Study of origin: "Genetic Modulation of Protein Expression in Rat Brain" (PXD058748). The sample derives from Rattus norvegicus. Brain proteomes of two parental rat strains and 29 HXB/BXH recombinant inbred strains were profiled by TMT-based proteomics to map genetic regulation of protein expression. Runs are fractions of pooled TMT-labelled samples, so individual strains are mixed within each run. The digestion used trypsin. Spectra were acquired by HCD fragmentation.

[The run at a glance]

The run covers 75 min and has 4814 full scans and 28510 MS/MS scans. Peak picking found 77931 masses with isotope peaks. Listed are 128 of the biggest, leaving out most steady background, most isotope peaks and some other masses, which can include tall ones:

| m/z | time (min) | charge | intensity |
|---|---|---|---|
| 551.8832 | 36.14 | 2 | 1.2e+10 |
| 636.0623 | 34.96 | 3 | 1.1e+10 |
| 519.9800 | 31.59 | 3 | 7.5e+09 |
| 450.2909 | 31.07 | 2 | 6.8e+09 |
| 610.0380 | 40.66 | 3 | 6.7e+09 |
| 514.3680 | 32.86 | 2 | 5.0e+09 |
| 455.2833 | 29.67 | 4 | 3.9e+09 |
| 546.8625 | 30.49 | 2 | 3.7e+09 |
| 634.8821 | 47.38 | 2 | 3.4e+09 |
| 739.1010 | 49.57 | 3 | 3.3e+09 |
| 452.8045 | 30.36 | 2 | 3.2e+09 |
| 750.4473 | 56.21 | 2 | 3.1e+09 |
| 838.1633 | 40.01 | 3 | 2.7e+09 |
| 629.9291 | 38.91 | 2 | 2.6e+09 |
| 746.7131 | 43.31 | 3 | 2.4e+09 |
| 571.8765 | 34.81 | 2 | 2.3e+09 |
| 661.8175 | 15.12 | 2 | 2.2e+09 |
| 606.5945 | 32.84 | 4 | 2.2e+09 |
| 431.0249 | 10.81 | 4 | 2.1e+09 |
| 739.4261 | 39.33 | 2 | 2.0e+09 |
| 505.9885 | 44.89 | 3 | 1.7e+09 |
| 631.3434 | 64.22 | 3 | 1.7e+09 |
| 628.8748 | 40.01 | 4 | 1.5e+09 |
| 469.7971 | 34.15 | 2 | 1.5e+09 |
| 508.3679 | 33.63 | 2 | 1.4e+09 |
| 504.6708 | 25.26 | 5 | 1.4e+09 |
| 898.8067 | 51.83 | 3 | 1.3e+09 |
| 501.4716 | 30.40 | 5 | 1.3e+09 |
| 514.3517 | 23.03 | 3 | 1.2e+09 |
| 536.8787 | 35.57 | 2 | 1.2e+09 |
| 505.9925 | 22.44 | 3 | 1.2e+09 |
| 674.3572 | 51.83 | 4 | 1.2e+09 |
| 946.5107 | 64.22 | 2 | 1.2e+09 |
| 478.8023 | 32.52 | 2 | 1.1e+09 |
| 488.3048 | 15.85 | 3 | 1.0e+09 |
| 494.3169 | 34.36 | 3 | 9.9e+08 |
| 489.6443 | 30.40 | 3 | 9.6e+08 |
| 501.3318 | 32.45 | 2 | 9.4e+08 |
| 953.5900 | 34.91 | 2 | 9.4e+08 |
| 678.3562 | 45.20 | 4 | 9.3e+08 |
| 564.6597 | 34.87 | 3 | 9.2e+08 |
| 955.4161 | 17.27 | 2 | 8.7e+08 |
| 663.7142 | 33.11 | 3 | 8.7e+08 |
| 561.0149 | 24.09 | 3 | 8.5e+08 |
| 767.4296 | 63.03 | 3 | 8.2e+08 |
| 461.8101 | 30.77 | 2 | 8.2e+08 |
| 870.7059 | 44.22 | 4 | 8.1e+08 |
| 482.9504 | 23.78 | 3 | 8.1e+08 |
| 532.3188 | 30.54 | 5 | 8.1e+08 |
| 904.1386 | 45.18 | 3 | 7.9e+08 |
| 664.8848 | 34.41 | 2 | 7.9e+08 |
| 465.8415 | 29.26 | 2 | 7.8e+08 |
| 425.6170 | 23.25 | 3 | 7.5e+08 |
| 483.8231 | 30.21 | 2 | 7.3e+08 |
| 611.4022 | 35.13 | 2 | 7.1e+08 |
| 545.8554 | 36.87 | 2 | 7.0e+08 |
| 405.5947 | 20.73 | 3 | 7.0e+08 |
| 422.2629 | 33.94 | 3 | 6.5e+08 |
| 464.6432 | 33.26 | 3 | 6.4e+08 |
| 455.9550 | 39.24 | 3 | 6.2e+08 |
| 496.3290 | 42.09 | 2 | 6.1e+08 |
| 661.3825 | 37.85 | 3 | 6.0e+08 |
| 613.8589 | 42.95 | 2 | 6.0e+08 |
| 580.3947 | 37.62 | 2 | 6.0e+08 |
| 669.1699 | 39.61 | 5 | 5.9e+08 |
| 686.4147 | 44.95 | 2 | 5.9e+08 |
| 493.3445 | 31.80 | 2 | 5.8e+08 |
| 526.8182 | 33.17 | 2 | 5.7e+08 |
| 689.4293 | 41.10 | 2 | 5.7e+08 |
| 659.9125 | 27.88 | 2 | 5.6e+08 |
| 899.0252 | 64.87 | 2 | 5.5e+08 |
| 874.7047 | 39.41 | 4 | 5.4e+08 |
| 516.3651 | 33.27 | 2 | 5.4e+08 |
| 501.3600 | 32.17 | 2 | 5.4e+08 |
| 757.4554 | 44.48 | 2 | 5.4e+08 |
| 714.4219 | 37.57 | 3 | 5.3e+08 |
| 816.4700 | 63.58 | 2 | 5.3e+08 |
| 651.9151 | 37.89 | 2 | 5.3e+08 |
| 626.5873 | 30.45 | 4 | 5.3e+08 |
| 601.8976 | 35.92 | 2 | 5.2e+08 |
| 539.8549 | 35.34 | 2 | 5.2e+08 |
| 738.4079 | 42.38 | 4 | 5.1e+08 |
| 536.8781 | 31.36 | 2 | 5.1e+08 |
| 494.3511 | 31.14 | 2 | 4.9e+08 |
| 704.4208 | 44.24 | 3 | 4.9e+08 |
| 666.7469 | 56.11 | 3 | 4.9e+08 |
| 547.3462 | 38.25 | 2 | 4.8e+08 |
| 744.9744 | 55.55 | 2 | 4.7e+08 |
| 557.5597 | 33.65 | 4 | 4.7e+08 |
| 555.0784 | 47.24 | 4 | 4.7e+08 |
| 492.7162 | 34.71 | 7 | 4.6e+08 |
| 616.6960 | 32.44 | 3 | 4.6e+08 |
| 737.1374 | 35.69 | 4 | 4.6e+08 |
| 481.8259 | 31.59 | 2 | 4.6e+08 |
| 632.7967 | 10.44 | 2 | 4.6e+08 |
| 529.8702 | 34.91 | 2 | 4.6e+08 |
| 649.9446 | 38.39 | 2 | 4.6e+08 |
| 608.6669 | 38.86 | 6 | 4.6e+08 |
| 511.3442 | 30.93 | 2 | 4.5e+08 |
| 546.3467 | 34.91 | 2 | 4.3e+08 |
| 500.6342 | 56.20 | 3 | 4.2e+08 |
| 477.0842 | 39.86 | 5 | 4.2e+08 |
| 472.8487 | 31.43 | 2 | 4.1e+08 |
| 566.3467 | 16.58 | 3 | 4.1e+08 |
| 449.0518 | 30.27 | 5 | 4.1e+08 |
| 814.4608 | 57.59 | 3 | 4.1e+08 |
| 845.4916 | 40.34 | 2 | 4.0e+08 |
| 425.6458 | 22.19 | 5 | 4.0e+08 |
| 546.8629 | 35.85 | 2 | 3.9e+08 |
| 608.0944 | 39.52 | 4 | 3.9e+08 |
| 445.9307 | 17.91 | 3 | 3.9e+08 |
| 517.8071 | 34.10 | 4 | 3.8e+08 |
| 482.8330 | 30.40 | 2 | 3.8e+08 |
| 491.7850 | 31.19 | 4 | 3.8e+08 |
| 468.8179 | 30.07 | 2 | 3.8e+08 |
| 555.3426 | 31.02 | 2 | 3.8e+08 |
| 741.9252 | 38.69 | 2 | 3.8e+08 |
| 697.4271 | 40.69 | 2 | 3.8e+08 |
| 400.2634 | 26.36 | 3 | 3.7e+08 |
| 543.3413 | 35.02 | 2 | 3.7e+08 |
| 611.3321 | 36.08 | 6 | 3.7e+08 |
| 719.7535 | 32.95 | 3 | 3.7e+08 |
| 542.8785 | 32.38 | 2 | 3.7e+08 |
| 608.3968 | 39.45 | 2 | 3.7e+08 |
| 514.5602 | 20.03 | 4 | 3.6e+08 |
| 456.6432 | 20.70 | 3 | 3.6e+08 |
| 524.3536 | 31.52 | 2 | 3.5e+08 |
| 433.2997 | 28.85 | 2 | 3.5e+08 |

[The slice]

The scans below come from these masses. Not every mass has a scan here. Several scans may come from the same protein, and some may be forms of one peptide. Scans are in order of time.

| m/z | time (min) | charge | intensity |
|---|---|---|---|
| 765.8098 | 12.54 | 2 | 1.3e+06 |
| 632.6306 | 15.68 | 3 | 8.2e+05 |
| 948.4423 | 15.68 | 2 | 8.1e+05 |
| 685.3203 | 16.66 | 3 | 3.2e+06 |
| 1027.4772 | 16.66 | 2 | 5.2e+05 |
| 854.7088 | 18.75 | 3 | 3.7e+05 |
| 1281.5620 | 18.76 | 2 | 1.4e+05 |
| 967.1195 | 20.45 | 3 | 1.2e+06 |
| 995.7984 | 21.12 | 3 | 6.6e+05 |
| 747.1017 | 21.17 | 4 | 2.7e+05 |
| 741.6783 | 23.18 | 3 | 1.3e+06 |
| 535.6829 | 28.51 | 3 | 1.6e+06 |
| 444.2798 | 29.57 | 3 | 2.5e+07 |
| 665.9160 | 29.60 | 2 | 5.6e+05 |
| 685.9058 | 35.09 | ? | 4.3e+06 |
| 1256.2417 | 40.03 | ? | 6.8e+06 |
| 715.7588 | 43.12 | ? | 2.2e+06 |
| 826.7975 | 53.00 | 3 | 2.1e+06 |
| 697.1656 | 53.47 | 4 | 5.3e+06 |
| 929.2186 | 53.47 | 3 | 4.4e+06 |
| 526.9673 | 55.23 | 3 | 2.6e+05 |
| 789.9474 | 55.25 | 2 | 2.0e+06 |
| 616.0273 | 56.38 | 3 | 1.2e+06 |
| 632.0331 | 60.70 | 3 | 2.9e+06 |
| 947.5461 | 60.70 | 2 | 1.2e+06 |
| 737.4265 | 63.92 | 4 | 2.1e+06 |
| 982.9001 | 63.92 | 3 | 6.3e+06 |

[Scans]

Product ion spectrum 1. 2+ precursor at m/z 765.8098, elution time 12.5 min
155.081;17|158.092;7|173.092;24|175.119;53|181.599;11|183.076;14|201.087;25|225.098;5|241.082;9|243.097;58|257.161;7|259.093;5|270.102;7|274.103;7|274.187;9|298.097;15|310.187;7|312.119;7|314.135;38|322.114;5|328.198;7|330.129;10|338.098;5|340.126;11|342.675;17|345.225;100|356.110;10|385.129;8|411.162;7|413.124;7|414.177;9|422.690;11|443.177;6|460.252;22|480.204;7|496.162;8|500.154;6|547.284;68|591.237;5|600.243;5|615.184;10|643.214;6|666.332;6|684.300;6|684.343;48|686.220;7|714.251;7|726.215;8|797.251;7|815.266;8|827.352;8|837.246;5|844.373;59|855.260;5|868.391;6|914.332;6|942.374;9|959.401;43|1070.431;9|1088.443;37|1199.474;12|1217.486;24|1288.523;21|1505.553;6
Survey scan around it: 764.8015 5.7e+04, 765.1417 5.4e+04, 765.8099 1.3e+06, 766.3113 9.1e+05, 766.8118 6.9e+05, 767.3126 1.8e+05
Assigned peaks: 175.119: y1, 274.187: y2, 345.225: y3, 460.252: y4, 547.284: y5, 684.343: y6, 342.675: y6 2+, 844.373: y7, 422.690: y7 2+, 959.401: y8, 480.204: y8 2+, 1088.443: y9, 1217.486: y10, 1288.523: y11, 243.097: b2, 314.135: b3, 443.177: b4, 158.092: y1-NH3, 257.161: y2-NH3, 328.198: y3-NH3, 666.332: y6-H2O, 827.352: y7-NH3, 414.177: y7-NH3 2+, 942.374: y8-NH3, 1070.431: y9-H2O, 1199.474: y10-H2O, 600.243: y10-H2O 2+, 173.092: internal EA-CO, 183.076: internal EA-H2O, 201.087: internal EA, 225.098: internal HS, 241.082: internal EE-H2O, 259.093: internal EE, 270.102: internal C(+57.02)H-CO, 274.103: internal SDA, 298.097: internal C(+57.02)H, 312.119: internal EAE-H2O, 322.114: internal HSD-H2O, 330.129: internal EAE, 340.126: internal HSD, 385.129: internal C(+57.02)HS, 411.162: internal HSDA, 413.124: internal DC(+57.02)H, 500.154: internal DC(+57.02)HS
What it could be: {"(+42.01)-AEAEEDC(+57.02)HSDAVR": "99%"}

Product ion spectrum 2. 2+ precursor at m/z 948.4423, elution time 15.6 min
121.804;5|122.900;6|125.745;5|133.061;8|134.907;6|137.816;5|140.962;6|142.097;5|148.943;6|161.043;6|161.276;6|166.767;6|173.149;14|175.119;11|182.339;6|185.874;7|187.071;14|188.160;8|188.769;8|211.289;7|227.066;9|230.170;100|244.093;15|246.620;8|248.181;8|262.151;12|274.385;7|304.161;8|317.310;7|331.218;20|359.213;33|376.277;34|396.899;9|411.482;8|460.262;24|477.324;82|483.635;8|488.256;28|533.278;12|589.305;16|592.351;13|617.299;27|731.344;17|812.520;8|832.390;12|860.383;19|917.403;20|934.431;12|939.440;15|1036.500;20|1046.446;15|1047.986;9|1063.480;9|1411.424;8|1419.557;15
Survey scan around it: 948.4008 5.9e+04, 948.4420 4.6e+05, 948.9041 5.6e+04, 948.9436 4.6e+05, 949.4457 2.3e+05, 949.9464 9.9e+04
Assigned peaks: 376.277: y1, 477.324: y2, 592.351: y3, 1036.500: y7, 359.213: b1, 488.256: b2, 617.299: b3, 731.344: b5, 860.383: b6, 917.403: b7, 1046.446: b8, 1419.557: b11, 331.218: a1, 460.262: a2, 589.305: a3, 832.390: a6, 939.440: precursor-H2O 2+, 187.071: internal EG, 244.093: internal EGG, 230.170: intact tag
What it could be: {"(+229.16)-EEEGGEGEEEDTK(+229.16)": "99%"}

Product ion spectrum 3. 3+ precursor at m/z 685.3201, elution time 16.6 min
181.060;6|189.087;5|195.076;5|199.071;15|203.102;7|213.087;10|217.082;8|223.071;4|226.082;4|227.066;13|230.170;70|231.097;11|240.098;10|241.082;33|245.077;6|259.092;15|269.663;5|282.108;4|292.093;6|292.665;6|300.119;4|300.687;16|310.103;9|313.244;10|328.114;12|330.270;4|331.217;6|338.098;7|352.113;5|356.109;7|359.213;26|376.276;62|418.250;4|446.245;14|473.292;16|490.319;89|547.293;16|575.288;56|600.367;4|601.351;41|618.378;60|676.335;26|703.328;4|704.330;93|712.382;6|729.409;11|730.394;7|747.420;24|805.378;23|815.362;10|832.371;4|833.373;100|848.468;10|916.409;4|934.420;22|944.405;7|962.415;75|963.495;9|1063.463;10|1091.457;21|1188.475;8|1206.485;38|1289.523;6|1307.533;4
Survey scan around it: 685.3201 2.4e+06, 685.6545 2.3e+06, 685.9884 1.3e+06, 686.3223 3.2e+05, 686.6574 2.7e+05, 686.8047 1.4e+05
Assigned peaks: 376.276: y1, 490.319: y2, 618.378: y3, 747.420: y4, 848.468: y5, 963.495: y6, 359.213: b1, 446.245: b2, 575.288: b3, 704.330: b4, 833.373: b5, 962.415: b6, 1091.457: b7, 1206.485: b8, 1307.533: b9, 473.292: y2-NH3, 600.367: y3-H2O, 601.351: y3-NH3, 729.409: y4-H2O, 730.394: y4-NH3, 815.362: b5-H2O, 944.405: b6-H2O, 1188.475: b8-H2O, 1289.523: b9-H2O, 331.217: a1, 418.250: a2, 547.293: a3, 676.335: a4, 805.378: a5, 934.420: a6, 1063.463: a7, 189.087: internal SE-CO, 199.071: internal SE-H2O, 203.102: internal TE-CO, 213.087: internal TE-H2O, 217.082: internal SE, 227.066: internal ED-H2O, 231.097: internal TE, 241.082: internal EE-H2O, 245.077: internal ED, 259.092: internal EE, 230.170: intact tag
What it could be: {"(+229.16)-ESEEEEEDTEQNK(+229.16)": "99%"}

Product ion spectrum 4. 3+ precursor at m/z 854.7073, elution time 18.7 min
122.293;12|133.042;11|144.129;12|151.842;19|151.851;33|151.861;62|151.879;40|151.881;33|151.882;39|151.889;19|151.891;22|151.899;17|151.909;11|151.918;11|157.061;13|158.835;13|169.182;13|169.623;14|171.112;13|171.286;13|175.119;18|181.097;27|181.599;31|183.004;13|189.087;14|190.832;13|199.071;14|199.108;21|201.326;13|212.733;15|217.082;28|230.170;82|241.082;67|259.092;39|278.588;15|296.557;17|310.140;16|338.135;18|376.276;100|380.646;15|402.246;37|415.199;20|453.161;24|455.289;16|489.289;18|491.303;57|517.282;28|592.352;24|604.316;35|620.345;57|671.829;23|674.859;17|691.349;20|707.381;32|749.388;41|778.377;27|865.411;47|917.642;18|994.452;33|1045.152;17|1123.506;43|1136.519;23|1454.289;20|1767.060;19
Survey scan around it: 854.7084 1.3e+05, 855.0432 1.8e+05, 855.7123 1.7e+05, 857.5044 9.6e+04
Assigned peaks: 376.276: y1, 491.303: y2, 620.345: y3, 749.388: y4, 1136.519: y7, 517.282: b3, 604.316: b4, 691.349: b5, 778.377: b6, 865.411: b7, 994.452: b8, 1123.506: b9, 489.289: a3, 230.170: intact tag
What it could be: {"(+229.16)-ASESSSSEESSEEEEEEDK(+229.16)": "99%"}

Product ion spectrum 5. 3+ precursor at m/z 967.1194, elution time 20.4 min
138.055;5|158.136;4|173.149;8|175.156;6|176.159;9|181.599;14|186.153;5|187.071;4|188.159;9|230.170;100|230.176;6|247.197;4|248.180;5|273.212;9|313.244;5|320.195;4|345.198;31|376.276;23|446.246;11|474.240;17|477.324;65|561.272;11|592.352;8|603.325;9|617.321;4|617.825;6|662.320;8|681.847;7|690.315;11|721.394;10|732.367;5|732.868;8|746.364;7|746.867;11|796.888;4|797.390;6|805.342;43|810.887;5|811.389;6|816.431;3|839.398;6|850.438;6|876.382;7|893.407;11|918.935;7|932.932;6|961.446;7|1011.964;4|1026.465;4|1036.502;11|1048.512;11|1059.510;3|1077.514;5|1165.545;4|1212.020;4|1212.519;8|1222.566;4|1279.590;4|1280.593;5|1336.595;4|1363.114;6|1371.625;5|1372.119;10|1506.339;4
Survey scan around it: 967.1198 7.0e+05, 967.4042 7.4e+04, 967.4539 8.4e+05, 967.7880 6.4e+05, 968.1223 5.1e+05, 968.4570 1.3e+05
Relative to scan 2, this peptide measures about 1003.47 Da heavier. The peaks in common include that scan's y1, y2, y3 and y7.
Assigned peaks: 376.276: y1, 477.324: y2, 592.352: y3, 721.394: y4, 850.438: y5, 1036.502: y7, 1165.545: y8, 1222.566: y9, 1279.590: y10, 345.198: b1, 474.240: b2, 561.272: b3, 690.315: b4, 805.342: b5, 876.382: b6, 617.321: b7 2+, 681.847: b8 2+, 746.364: b9 2+, 810.887: b10 2+, 839.398: b11 2+, 1212.020: b18 2+, 446.246: a2, 662.320: a4, 961.446: precursor-NH3 3+, 187.071: internal DA, 230.170: intact tag, 617.825: b7 2+ M+1, 746.867: b9 2+ M+1, 811.389: b10 2+ M+1, 1212.519: b18 2+ M+1, 1280.593: y10 M+1
What it could be: {"(+229.16)-DESEDAK(+229.16)EEEGGEGEEEDTK(+229.16)": "99%"}

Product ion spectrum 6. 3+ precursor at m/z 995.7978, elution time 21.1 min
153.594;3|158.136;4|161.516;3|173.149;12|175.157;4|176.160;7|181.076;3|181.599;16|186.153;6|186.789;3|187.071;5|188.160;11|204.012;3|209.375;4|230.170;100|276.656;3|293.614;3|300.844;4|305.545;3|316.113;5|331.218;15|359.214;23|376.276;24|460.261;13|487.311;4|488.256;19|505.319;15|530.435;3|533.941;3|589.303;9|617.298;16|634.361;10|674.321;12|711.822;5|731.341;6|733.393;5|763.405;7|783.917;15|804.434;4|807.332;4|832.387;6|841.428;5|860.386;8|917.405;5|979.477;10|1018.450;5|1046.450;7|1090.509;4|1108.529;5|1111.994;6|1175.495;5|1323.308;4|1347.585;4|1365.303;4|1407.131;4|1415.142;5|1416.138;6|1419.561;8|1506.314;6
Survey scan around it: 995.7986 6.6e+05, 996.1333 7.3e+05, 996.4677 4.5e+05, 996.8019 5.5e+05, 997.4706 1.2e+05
Against scan 2, the neutral mass is about 1089.50 Da heavier. The peaks in common include that scan's b2, b3, b5, b6, b7, b8, b11 and y1.
Assigned peaks: 376.276: y1, 505.319: y2, 634.361: y3, 763.405: y4, 979.477: y6, 1108.529: y7, 733.393: y8 2+, 783.917: y9 2+, 841.428: y10 2+, 359.214: b1, 488.256: b2, 617.298: b3, 674.321: b4, 731.341: b5, 860.386: b6, 917.405: b7, 1046.450: b8, 1175.495: b9, 1419.561: b11, 1111.994: b16 2+, 487.311: y2-H2O, 1090.509: y7-H2O, 331.218: a1, 460.261: a2, 589.303: a3, 832.387: a6, 1018.450: a8, 187.071: internal EG, 316.113: internal EEG, 230.170: intact tag
What it could be: {"(+229.16)-EEEGGEGEEEDTK(+229.16)ESEEEEK(+229.16)": "99%"}

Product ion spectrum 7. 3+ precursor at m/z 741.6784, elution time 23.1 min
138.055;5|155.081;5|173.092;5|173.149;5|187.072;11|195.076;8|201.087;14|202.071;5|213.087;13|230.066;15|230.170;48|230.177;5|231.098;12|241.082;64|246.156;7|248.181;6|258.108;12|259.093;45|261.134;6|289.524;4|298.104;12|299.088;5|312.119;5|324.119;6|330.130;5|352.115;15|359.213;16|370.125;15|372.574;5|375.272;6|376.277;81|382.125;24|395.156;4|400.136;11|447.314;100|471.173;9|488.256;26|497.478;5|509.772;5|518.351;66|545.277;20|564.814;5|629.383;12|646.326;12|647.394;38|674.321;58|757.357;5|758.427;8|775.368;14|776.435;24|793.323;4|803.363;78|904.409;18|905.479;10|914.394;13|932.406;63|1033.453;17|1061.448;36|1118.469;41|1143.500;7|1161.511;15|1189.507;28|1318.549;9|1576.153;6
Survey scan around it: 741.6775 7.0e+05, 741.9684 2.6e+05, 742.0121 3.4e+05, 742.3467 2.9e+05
Assigned peaks: 376.277: y1, 447.314: y2, 518.351: y3, 647.394: y4, 776.435: y5, 905.479: y6, 359.213: b1, 488.256: b2, 545.277: b3, 674.321: b4, 803.363: b5, 932.406: b6, 1061.448: b7, 1118.469: b8, 1189.507: b9, 1318.549: b10, 629.383: y4-H2O, 758.427: y5-H2O, 914.394: b6-H2O, 646.326: a4, 775.368: a5, 904.409: a6, 1033.453: a7, 1161.511: a9, 173.092: internal AE-CO, 187.072: internal EG, 201.087: internal AE, 231.098: internal EE-CO, 241.082: internal EE-H2O, 258.108: internal EGA, 259.093: internal EE, 312.119: internal AEE-H2O, 330.130: internal AEE, 230.170: intact tag
What it could be: {"(+229.16)-EEGEEEEGAEEEEAAK(+229.16)": "99%"}

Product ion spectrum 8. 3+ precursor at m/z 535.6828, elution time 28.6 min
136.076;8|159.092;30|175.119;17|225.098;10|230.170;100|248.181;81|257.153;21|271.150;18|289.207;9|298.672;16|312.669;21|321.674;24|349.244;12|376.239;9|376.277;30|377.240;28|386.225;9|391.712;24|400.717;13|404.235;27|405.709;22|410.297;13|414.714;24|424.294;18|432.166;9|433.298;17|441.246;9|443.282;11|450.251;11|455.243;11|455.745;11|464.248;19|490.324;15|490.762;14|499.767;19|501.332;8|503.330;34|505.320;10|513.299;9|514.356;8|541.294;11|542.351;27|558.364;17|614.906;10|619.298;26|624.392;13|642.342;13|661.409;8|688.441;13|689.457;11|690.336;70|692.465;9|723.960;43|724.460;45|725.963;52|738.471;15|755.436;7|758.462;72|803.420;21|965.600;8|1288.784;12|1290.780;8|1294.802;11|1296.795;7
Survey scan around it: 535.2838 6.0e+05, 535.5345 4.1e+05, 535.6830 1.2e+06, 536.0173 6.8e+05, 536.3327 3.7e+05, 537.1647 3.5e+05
Assigned peaks: 376.277: y1, 505.320: y2, 661.409: y4, 758.462: y5, 558.364: y6 2+, 614.906: y7 2+, 377.240: b1, 490.324: b2, 424.294: b3 2+, 501.332: b5 2+, 542.351: b6-NH3 2+, 349.244: a1, 230.170: intact tag
What it could be: {"(+229.16)-FIK(+229.16)PGVEK(+229.16)": "99%"}

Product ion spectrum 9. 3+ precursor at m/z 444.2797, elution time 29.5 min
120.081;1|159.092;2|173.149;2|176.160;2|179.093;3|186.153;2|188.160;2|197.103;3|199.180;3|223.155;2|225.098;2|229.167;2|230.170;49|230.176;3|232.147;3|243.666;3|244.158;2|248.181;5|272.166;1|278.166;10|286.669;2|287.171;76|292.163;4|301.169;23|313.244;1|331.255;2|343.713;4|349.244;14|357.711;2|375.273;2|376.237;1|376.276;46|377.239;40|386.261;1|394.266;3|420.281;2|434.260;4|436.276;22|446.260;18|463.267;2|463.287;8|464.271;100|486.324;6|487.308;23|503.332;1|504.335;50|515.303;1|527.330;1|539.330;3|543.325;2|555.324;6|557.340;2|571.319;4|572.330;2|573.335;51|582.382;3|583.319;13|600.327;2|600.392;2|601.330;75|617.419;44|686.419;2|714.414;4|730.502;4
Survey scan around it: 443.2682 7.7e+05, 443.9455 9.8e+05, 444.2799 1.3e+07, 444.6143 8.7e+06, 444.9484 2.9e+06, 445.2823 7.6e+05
Assigned peaks: 376.276: y1, 504.335: y2, 617.419: y3, 730.502: y4, 377.239: b1, 464.271: b2, 601.330: b3, 301.169: b3 2+, 714.414: b4, 357.711: b4 2+, 486.324: y2-H2O, 487.308: y2-NH3, 244.158: y2-NH3 2+, 600.392: y3-NH3, 446.260: b2-H2O, 583.319: b3-H2O, 292.163: b3-H2O 2+, 349.244: a1, 436.276: a2, 573.335: a3, 686.419: a4, 197.103: internal SH-CO, 225.098: internal SH, 120.081: Imm-F, 230.170: intact tag
What it could be: {"(+229.16)-FSHILQK(+229.16)": "99%"}

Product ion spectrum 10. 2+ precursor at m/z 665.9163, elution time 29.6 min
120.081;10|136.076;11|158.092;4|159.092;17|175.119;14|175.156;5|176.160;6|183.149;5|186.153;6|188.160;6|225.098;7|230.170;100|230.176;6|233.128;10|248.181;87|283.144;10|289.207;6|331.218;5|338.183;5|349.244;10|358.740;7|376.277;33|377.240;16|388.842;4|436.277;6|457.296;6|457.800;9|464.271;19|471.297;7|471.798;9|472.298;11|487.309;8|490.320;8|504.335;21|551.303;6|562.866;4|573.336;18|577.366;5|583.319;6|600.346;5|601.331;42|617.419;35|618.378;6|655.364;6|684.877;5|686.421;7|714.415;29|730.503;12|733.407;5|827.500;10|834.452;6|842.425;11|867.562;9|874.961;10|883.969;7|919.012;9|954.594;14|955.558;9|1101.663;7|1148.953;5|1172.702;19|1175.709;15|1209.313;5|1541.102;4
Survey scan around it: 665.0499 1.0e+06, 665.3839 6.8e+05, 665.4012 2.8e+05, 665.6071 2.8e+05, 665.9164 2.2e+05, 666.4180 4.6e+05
Same neutral mass as scan 9, in a different charge state and at about the same time. The peaks in common include scan 9's b1, b2, b3, b4, y1, y2, y3 and y4.
Assigned peaks: 376.277: y1, 504.335: y2, 617.419: y3, 730.503: y4, 867.562: y5, 954.594: y6, 377.240: b1, 464.271: b2, 601.331: b3, 714.415: b4, 827.500: b5, 955.558: b6, 487.309: y2-NH3, 583.319: b3-H2O, 349.244: a1, 436.277: a2, 573.336: a3, 686.421: a4, 338.183: internal SHI, 120.081: Imm-F, 230.170: intact tag
What it could be: {"(+229.16)-FSHILQK(+229.16)": "99%"}

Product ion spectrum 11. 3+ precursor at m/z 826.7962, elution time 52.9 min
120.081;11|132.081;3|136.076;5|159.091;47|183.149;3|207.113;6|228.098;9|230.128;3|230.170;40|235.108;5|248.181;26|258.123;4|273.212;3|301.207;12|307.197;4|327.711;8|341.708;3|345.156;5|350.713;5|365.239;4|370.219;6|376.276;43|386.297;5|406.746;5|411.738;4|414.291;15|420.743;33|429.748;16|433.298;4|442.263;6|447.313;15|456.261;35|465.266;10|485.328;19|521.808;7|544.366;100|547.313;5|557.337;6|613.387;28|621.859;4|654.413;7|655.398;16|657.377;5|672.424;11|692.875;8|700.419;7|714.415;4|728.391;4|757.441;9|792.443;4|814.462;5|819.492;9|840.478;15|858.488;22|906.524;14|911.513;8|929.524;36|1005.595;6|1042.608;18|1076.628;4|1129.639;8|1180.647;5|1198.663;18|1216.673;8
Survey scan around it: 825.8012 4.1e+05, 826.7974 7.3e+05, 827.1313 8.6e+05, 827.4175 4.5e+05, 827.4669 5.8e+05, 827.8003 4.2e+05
Assigned peaks: 376.276: y1, 447.313: y2, 544.366: y3, 672.424: y4, 819.492: y5, 906.524: y6, 1005.595: y7, 1076.628: y8, 301.207: b1, 414.291: b2, 485.328: b3, 613.387: b4, 700.419: b5, 757.441: b6, 858.488: b7, 929.524: b8, 1042.608: b9, 1129.639: b10, 1216.673: b11, 654.413: y4-H2O, 655.398: y4-NH3, 840.478: b7-H2O, 911.513: b8-H2O, 1198.663: b11-H2O, 273.212: a1, 386.297: a2, 207.113: internal SF-CO, 230.128: internal WA-CO, 235.108: internal SF, 258.123: internal WA, 345.156: internal SWA, 120.081: Imm-F, 159.091: Imm-W, 230.170: intact tag
What it could be: {"(+229.16)-AIAQSGTALSSWAVSFQPAK(+229.16)": "99%"}

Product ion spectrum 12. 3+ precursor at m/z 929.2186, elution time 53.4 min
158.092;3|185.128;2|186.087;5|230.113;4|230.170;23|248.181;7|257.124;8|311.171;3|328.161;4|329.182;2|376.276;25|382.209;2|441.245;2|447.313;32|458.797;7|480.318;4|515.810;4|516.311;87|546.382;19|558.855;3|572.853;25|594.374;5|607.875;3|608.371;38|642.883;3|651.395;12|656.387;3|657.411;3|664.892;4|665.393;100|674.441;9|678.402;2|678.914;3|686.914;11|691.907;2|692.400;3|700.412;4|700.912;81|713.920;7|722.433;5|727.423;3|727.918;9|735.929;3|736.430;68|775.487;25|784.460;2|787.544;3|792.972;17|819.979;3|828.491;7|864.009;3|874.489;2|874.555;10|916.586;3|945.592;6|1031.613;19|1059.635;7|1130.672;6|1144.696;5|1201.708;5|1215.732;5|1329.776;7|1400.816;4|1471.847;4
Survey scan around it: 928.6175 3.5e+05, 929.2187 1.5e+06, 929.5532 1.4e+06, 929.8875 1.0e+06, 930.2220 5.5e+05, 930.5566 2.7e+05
Assigned peaks: 376.276: y1, 447.313: y2, 546.382: y3, 674.441: y4, 775.487: y5, 874.555: y6, 945.592: y7, 1059.635: y8, 1130.672: y9, 1201.708: y10, 787.544: b3, 916.586: b4, 458.797: b4 2+, 1031.613: b5, 516.311: b5 2+, 1144.696: b6, 572.853: b6 2+, 1215.732: b7, 608.371: b7 2+, 1329.776: b8, 665.393: b8 2+, 1400.816: b9, 700.912: b9 2+, 1471.847: b10, 736.430: b10 2+, 792.972: b11 2+, 828.491: b12 2+, 864.009: b13 2+, 657.411: y4-NH3, 656.387: b8-H2O 2+, 691.907: b9-H2O 2+, 692.400: b9-NH3 2+, 727.423: b10-H2O 2+, 727.918: b10-NH3 2+, 784.460: b11-NH3 2+, 819.979: b12-NH3 2+, 158.092: internal AN-CO, 185.128: internal IA, 186.087: internal AN, 230.113: internal TQ, 257.124: internal ANA, 311.171: internal VTQ-H2O, 328.161: internal ANAA, 329.182: internal VTQ, 230.170: intact tag
What it could be: {"(+229.16)-SK(+229.16)LEDIANAALAANAVTQVAK(+229.16)": "99%"}

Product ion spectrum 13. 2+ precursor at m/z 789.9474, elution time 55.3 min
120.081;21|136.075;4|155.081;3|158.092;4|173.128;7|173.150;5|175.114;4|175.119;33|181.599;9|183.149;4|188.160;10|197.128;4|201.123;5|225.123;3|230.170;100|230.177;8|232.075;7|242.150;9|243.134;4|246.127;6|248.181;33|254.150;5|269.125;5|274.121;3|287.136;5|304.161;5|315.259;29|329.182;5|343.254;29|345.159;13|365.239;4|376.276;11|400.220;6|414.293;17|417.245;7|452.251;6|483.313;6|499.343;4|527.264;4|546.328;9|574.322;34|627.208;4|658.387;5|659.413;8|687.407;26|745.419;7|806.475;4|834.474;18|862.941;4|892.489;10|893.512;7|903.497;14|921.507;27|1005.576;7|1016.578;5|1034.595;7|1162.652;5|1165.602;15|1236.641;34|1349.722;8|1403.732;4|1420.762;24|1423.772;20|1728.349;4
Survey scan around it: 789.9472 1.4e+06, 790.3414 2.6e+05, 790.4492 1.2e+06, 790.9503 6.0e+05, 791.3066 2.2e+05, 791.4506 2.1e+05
Assigned peaks: 175.119: y1, 304.161: y2, 417.245: y3, 658.387: y5, 745.419: y6, 892.489: y7, 1005.576: y8, 1165.602: y9, 1236.641: y10, 343.254: b1, 414.293: b2, 574.322: b3, 687.407: b4, 834.474: b5, 921.507: b6, 1034.595: b7, 1162.652: b8, 158.092: y1-NH3, 287.136: y2-NH3, 400.220: y3-NH3, 903.497: b6-H2O, 1016.578: b7-H2O, 315.259: a1, 546.328: a3, 659.413: a4, 806.475: a5, 893.512: a6, 173.128: internal SI-CO, 201.123: internal SI, 225.123: internal LE-H2O, 232.075: internal AC(+57.02), 242.150: internal IQ, 243.134: internal LE, 246.127: internal C(+57.02)I-CO, 274.121: internal C(+57.02)I, 329.182: internal SIQ, 345.159: internal AC(+57.02)I, 120.081: Imm-F, 230.170: intact tag
What it could be: {"(+229.16)-IAC(+57.02)IFSIQLER": "99%"}

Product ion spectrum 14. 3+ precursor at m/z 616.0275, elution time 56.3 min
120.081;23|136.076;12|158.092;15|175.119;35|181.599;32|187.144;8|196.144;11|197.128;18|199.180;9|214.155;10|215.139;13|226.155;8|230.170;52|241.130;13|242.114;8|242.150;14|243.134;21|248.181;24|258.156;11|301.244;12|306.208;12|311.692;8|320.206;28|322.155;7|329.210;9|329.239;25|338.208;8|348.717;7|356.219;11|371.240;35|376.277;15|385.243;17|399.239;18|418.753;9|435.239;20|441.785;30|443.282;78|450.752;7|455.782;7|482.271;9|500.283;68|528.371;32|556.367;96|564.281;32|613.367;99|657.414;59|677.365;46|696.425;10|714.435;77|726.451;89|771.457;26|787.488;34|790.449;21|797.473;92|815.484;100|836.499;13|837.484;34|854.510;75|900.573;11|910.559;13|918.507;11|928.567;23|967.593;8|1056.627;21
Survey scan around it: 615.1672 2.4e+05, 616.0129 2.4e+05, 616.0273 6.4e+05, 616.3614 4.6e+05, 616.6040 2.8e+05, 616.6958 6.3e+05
Assigned peaks: 175.119: y1, 322.155: y2, 435.239: y3, 564.281: y4, 677.365: y5, 790.449: y6, 918.507: y7, 329.239: b1, 443.282: b2, 556.367: b3, 657.414: b4, 714.435: b5, 815.484: b6, 928.567: b7, 1056.627: b8, 158.092: y1-NH3, 258.156: y2-CH4SO, 371.240: y3-CH4SO, 500.283: y4-CH4SO, 613.367: y5-CH4SO, 726.451: y6-CH4SO, 854.510: y7-CH4SO, 450.752: y7-H2O 2+, 967.593: y8-CH4SO, 696.425: b5-H2O, 797.473: b6-H2O, 910.559: b7-H2O, 301.244: a1, 528.371: a3, 787.488: a6, 900.573: a7, 187.144: internal LT-CO, 197.128: internal LT-H2O, 214.155: internal IQ-CO, 215.139: internal LT, 242.150: internal IQ, 243.134: internal LE, 338.208: internal LLE-H2O, 356.219: internal LLE, 230.170: intact tag
What it could be: {"(+229.16)-VNLTGTIQLLEIM(+15.99)R": "99%"}

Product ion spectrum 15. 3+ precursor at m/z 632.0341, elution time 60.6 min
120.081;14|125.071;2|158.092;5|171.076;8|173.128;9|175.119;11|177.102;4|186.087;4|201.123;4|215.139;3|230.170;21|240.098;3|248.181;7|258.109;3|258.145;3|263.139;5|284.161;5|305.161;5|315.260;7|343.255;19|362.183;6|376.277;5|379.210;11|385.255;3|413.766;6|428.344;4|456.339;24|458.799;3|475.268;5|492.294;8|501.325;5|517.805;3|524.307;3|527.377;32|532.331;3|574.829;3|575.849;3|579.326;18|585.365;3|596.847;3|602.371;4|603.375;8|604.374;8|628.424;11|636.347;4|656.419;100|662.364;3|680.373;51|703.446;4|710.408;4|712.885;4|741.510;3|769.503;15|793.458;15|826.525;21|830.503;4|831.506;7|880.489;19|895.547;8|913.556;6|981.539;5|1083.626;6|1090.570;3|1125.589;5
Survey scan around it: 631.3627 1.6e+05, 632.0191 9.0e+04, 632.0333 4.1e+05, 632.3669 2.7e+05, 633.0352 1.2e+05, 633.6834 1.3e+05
Assigned peaks: 175.119: y1, 379.210: y3, 492.294: y4, 579.326: y5, 680.373: y6, 793.458: y7, 880.489: y8, 981.539: y9, 1125.589: y11, 343.255: b1, 456.339: b2, 527.377: b3, 656.419: b4, 769.503: b5, 826.525: b6, 913.556: b7, 158.092: y1-NH3, 305.161: y2-NH3, 362.183: y3-NH3, 475.268: y4-NH3, 662.364: y6-H2O, 895.547: b7-H2O, 1083.626: b9-H2O, 315.260: a1, 428.344: a2, 628.424: a4, 741.510: a5, 173.128: internal SI-CO, 201.123: internal SI, 215.139: internal IT, 258.145: internal LGS, 120.081: Imm-F, 230.170: intact tag
What it could be: {"(+229.16)-LIAELGSTSITSLGFR": "99%"}

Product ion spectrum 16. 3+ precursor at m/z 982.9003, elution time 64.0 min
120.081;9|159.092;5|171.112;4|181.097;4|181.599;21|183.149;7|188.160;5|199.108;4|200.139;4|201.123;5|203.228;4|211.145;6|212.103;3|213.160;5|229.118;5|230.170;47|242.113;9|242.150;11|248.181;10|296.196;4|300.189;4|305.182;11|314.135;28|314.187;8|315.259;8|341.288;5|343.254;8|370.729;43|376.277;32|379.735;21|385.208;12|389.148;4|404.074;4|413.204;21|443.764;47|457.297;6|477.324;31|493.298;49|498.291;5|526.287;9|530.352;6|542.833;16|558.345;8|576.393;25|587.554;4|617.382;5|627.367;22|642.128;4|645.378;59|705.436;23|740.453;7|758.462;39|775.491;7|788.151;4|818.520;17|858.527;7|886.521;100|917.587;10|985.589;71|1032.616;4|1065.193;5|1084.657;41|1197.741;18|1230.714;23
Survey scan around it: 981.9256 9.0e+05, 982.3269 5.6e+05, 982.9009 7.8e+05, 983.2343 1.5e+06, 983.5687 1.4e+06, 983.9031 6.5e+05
Assigned peaks: 376.277: y1, 477.324: y2, 576.393: y3, 705.436: y4, 818.520: y5, 917.587: y6, 1032.616: y7, 1230.714: y9, 343.254: b1, 457.297: b2, 558.345: b3, 645.378: b4, 758.462: b5, 886.521: b6, 985.589: b7, 1084.657: b8, 1197.741: b9, 627.367: b4-H2O, 740.453: b5-H2O, 315.259: a1, 530.352: a3, 617.382: a4, 858.527: a6, 171.112: internal PT-CO, 181.097: internal PT-H2O, 199.108: internal PT, 201.123: internal SI, 213.160: internal VL, 229.118: internal EV, 242.150: internal IQ, 314.135: internal PTD, 413.204: internal PTDV, 526.287: internal PTDVL, 230.170: intact tag
What it could be: {"(+229.16)-LNTSIQVVLLSATM(+15.99)PTDVLEVTK(+229.16)": "99%"}

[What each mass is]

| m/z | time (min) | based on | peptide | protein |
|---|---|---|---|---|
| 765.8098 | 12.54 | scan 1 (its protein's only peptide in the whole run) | (+42.01)-AEAEEDC(+57.02)HSDAVR | Fbxo9 (rests on one peptide) |
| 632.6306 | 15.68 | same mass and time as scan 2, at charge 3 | (+229.16)-EEEGGEGEEEDTK(+229.16) | Nefl |
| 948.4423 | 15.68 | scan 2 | (+229.16)-EEEGGEGEEEDTK(+229.16) | Nefl |
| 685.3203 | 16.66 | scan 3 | (+229.16)-ESEEEEEDTEQNK(+229.16) | Nolc1 |
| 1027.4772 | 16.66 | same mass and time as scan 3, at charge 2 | (+229.16)-ESEEEEEDTEQNK(+229.16) | Nolc1 |
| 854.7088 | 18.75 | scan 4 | (+229.16)-ASESSSSEESSEEEEEEDK(+229.16) | Nolc1 |
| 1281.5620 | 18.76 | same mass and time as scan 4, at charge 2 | (+229.16)-ASESSSSEESSEEEEEEDK(+229.16) | Nolc1 |
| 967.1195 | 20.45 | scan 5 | (+229.16)-DESEDAK(+229.16)EEEGGEGEEEDTK(+229.16) | Nefl |
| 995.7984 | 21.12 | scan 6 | (+229.16)-EEEGGEGEEEDTK(+229.16)ESEEEEK(+229.16) | Nefl |
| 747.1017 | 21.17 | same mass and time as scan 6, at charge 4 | (+229.16)-EEEGGEGEEEDTK(+229.16)ESEEEEK(+229.16) | Nefl |
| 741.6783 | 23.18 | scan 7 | (+229.16)-EEGEEEEGAEEEEAAK(+229.16) | Nefl |
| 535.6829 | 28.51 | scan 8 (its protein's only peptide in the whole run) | (+229.16)-FIK(+229.16)PGVEK(+229.16) | Tefm (rests on one peptide) |
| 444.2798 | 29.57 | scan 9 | (+229.16)-FSHILQK(+229.16) | Arfgef1 (or a close relative) |
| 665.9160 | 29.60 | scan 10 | (+229.16)-FSHILQK(+229.16) | Arfgef1 (or a close relative) |
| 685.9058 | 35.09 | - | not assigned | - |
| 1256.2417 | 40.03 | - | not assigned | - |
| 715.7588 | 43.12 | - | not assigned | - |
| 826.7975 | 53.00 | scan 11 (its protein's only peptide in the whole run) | (+229.16)-AIAQSGTALSSWAVSFQPAK(+229.16) | Nlgn1 (rests on one peptide) |
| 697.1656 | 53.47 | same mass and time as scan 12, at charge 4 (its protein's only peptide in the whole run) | (+229.16)-SK(+229.16)LEDIANAALAANAVTQVAK(+229.16) | Scfd1 (rests on one peptide) |
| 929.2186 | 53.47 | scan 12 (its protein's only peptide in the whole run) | (+229.16)-SK(+229.16)LEDIANAALAANAVTQVAK(+229.16) | Scfd1 (rests on one peptide) |
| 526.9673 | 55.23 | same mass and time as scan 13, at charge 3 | (+229.16)-IAC(+57.02)IFSIQLER | Arfgef1 |
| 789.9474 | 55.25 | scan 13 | (+229.16)-IAC(+57.02)IFSIQLER | Arfgef1 |
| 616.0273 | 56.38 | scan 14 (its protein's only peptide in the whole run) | (+229.16)-VNLTGTIQLLEIM(+15.99)R | Gale (rests on one peptide) |
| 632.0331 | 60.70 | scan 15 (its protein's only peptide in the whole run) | (+229.16)-LIAELGSTSITSLGFR | Fam3c (rests on one peptide) |
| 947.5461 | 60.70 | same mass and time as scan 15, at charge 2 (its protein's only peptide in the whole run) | (+229.16)-LIAELGSTSITSLGFR | Fam3c (rests on one peptide) |
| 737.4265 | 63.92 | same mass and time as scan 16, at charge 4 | (+229.16)-LNTSIQVVLLSATM(+15.99)PTDVLEVTK(+229.16) | Eif4a2 |
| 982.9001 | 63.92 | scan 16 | (+229.16)-LNTSIQVVLLSATM(+15.99)PTDVLEVTK(+229.16) | Eif4a2 |

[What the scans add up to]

- Scans 2, 5, 6 and 7: 4 peptides of Neurofilament light polypeptide (Nefl, P19527). These scans cover residues 485-527 of its 542 residues.
- Scans 3 and 4: 2 peptides of Nucleolar and coiled-body phosphoprotein 1 (Nolc1, P41777). These scans cover residues 125-143 and 566-578 of its 704 residues.
- Scans 9, 10 and 13: 2 peptides of Brefeldin A-inhibited guanine nucleotide-exchange protein 1 (Arfgef1, D4A631). These scans cover residues 412-418 and 983-993 of its 1846 residues. 1 of the peptides could also come from a close relative.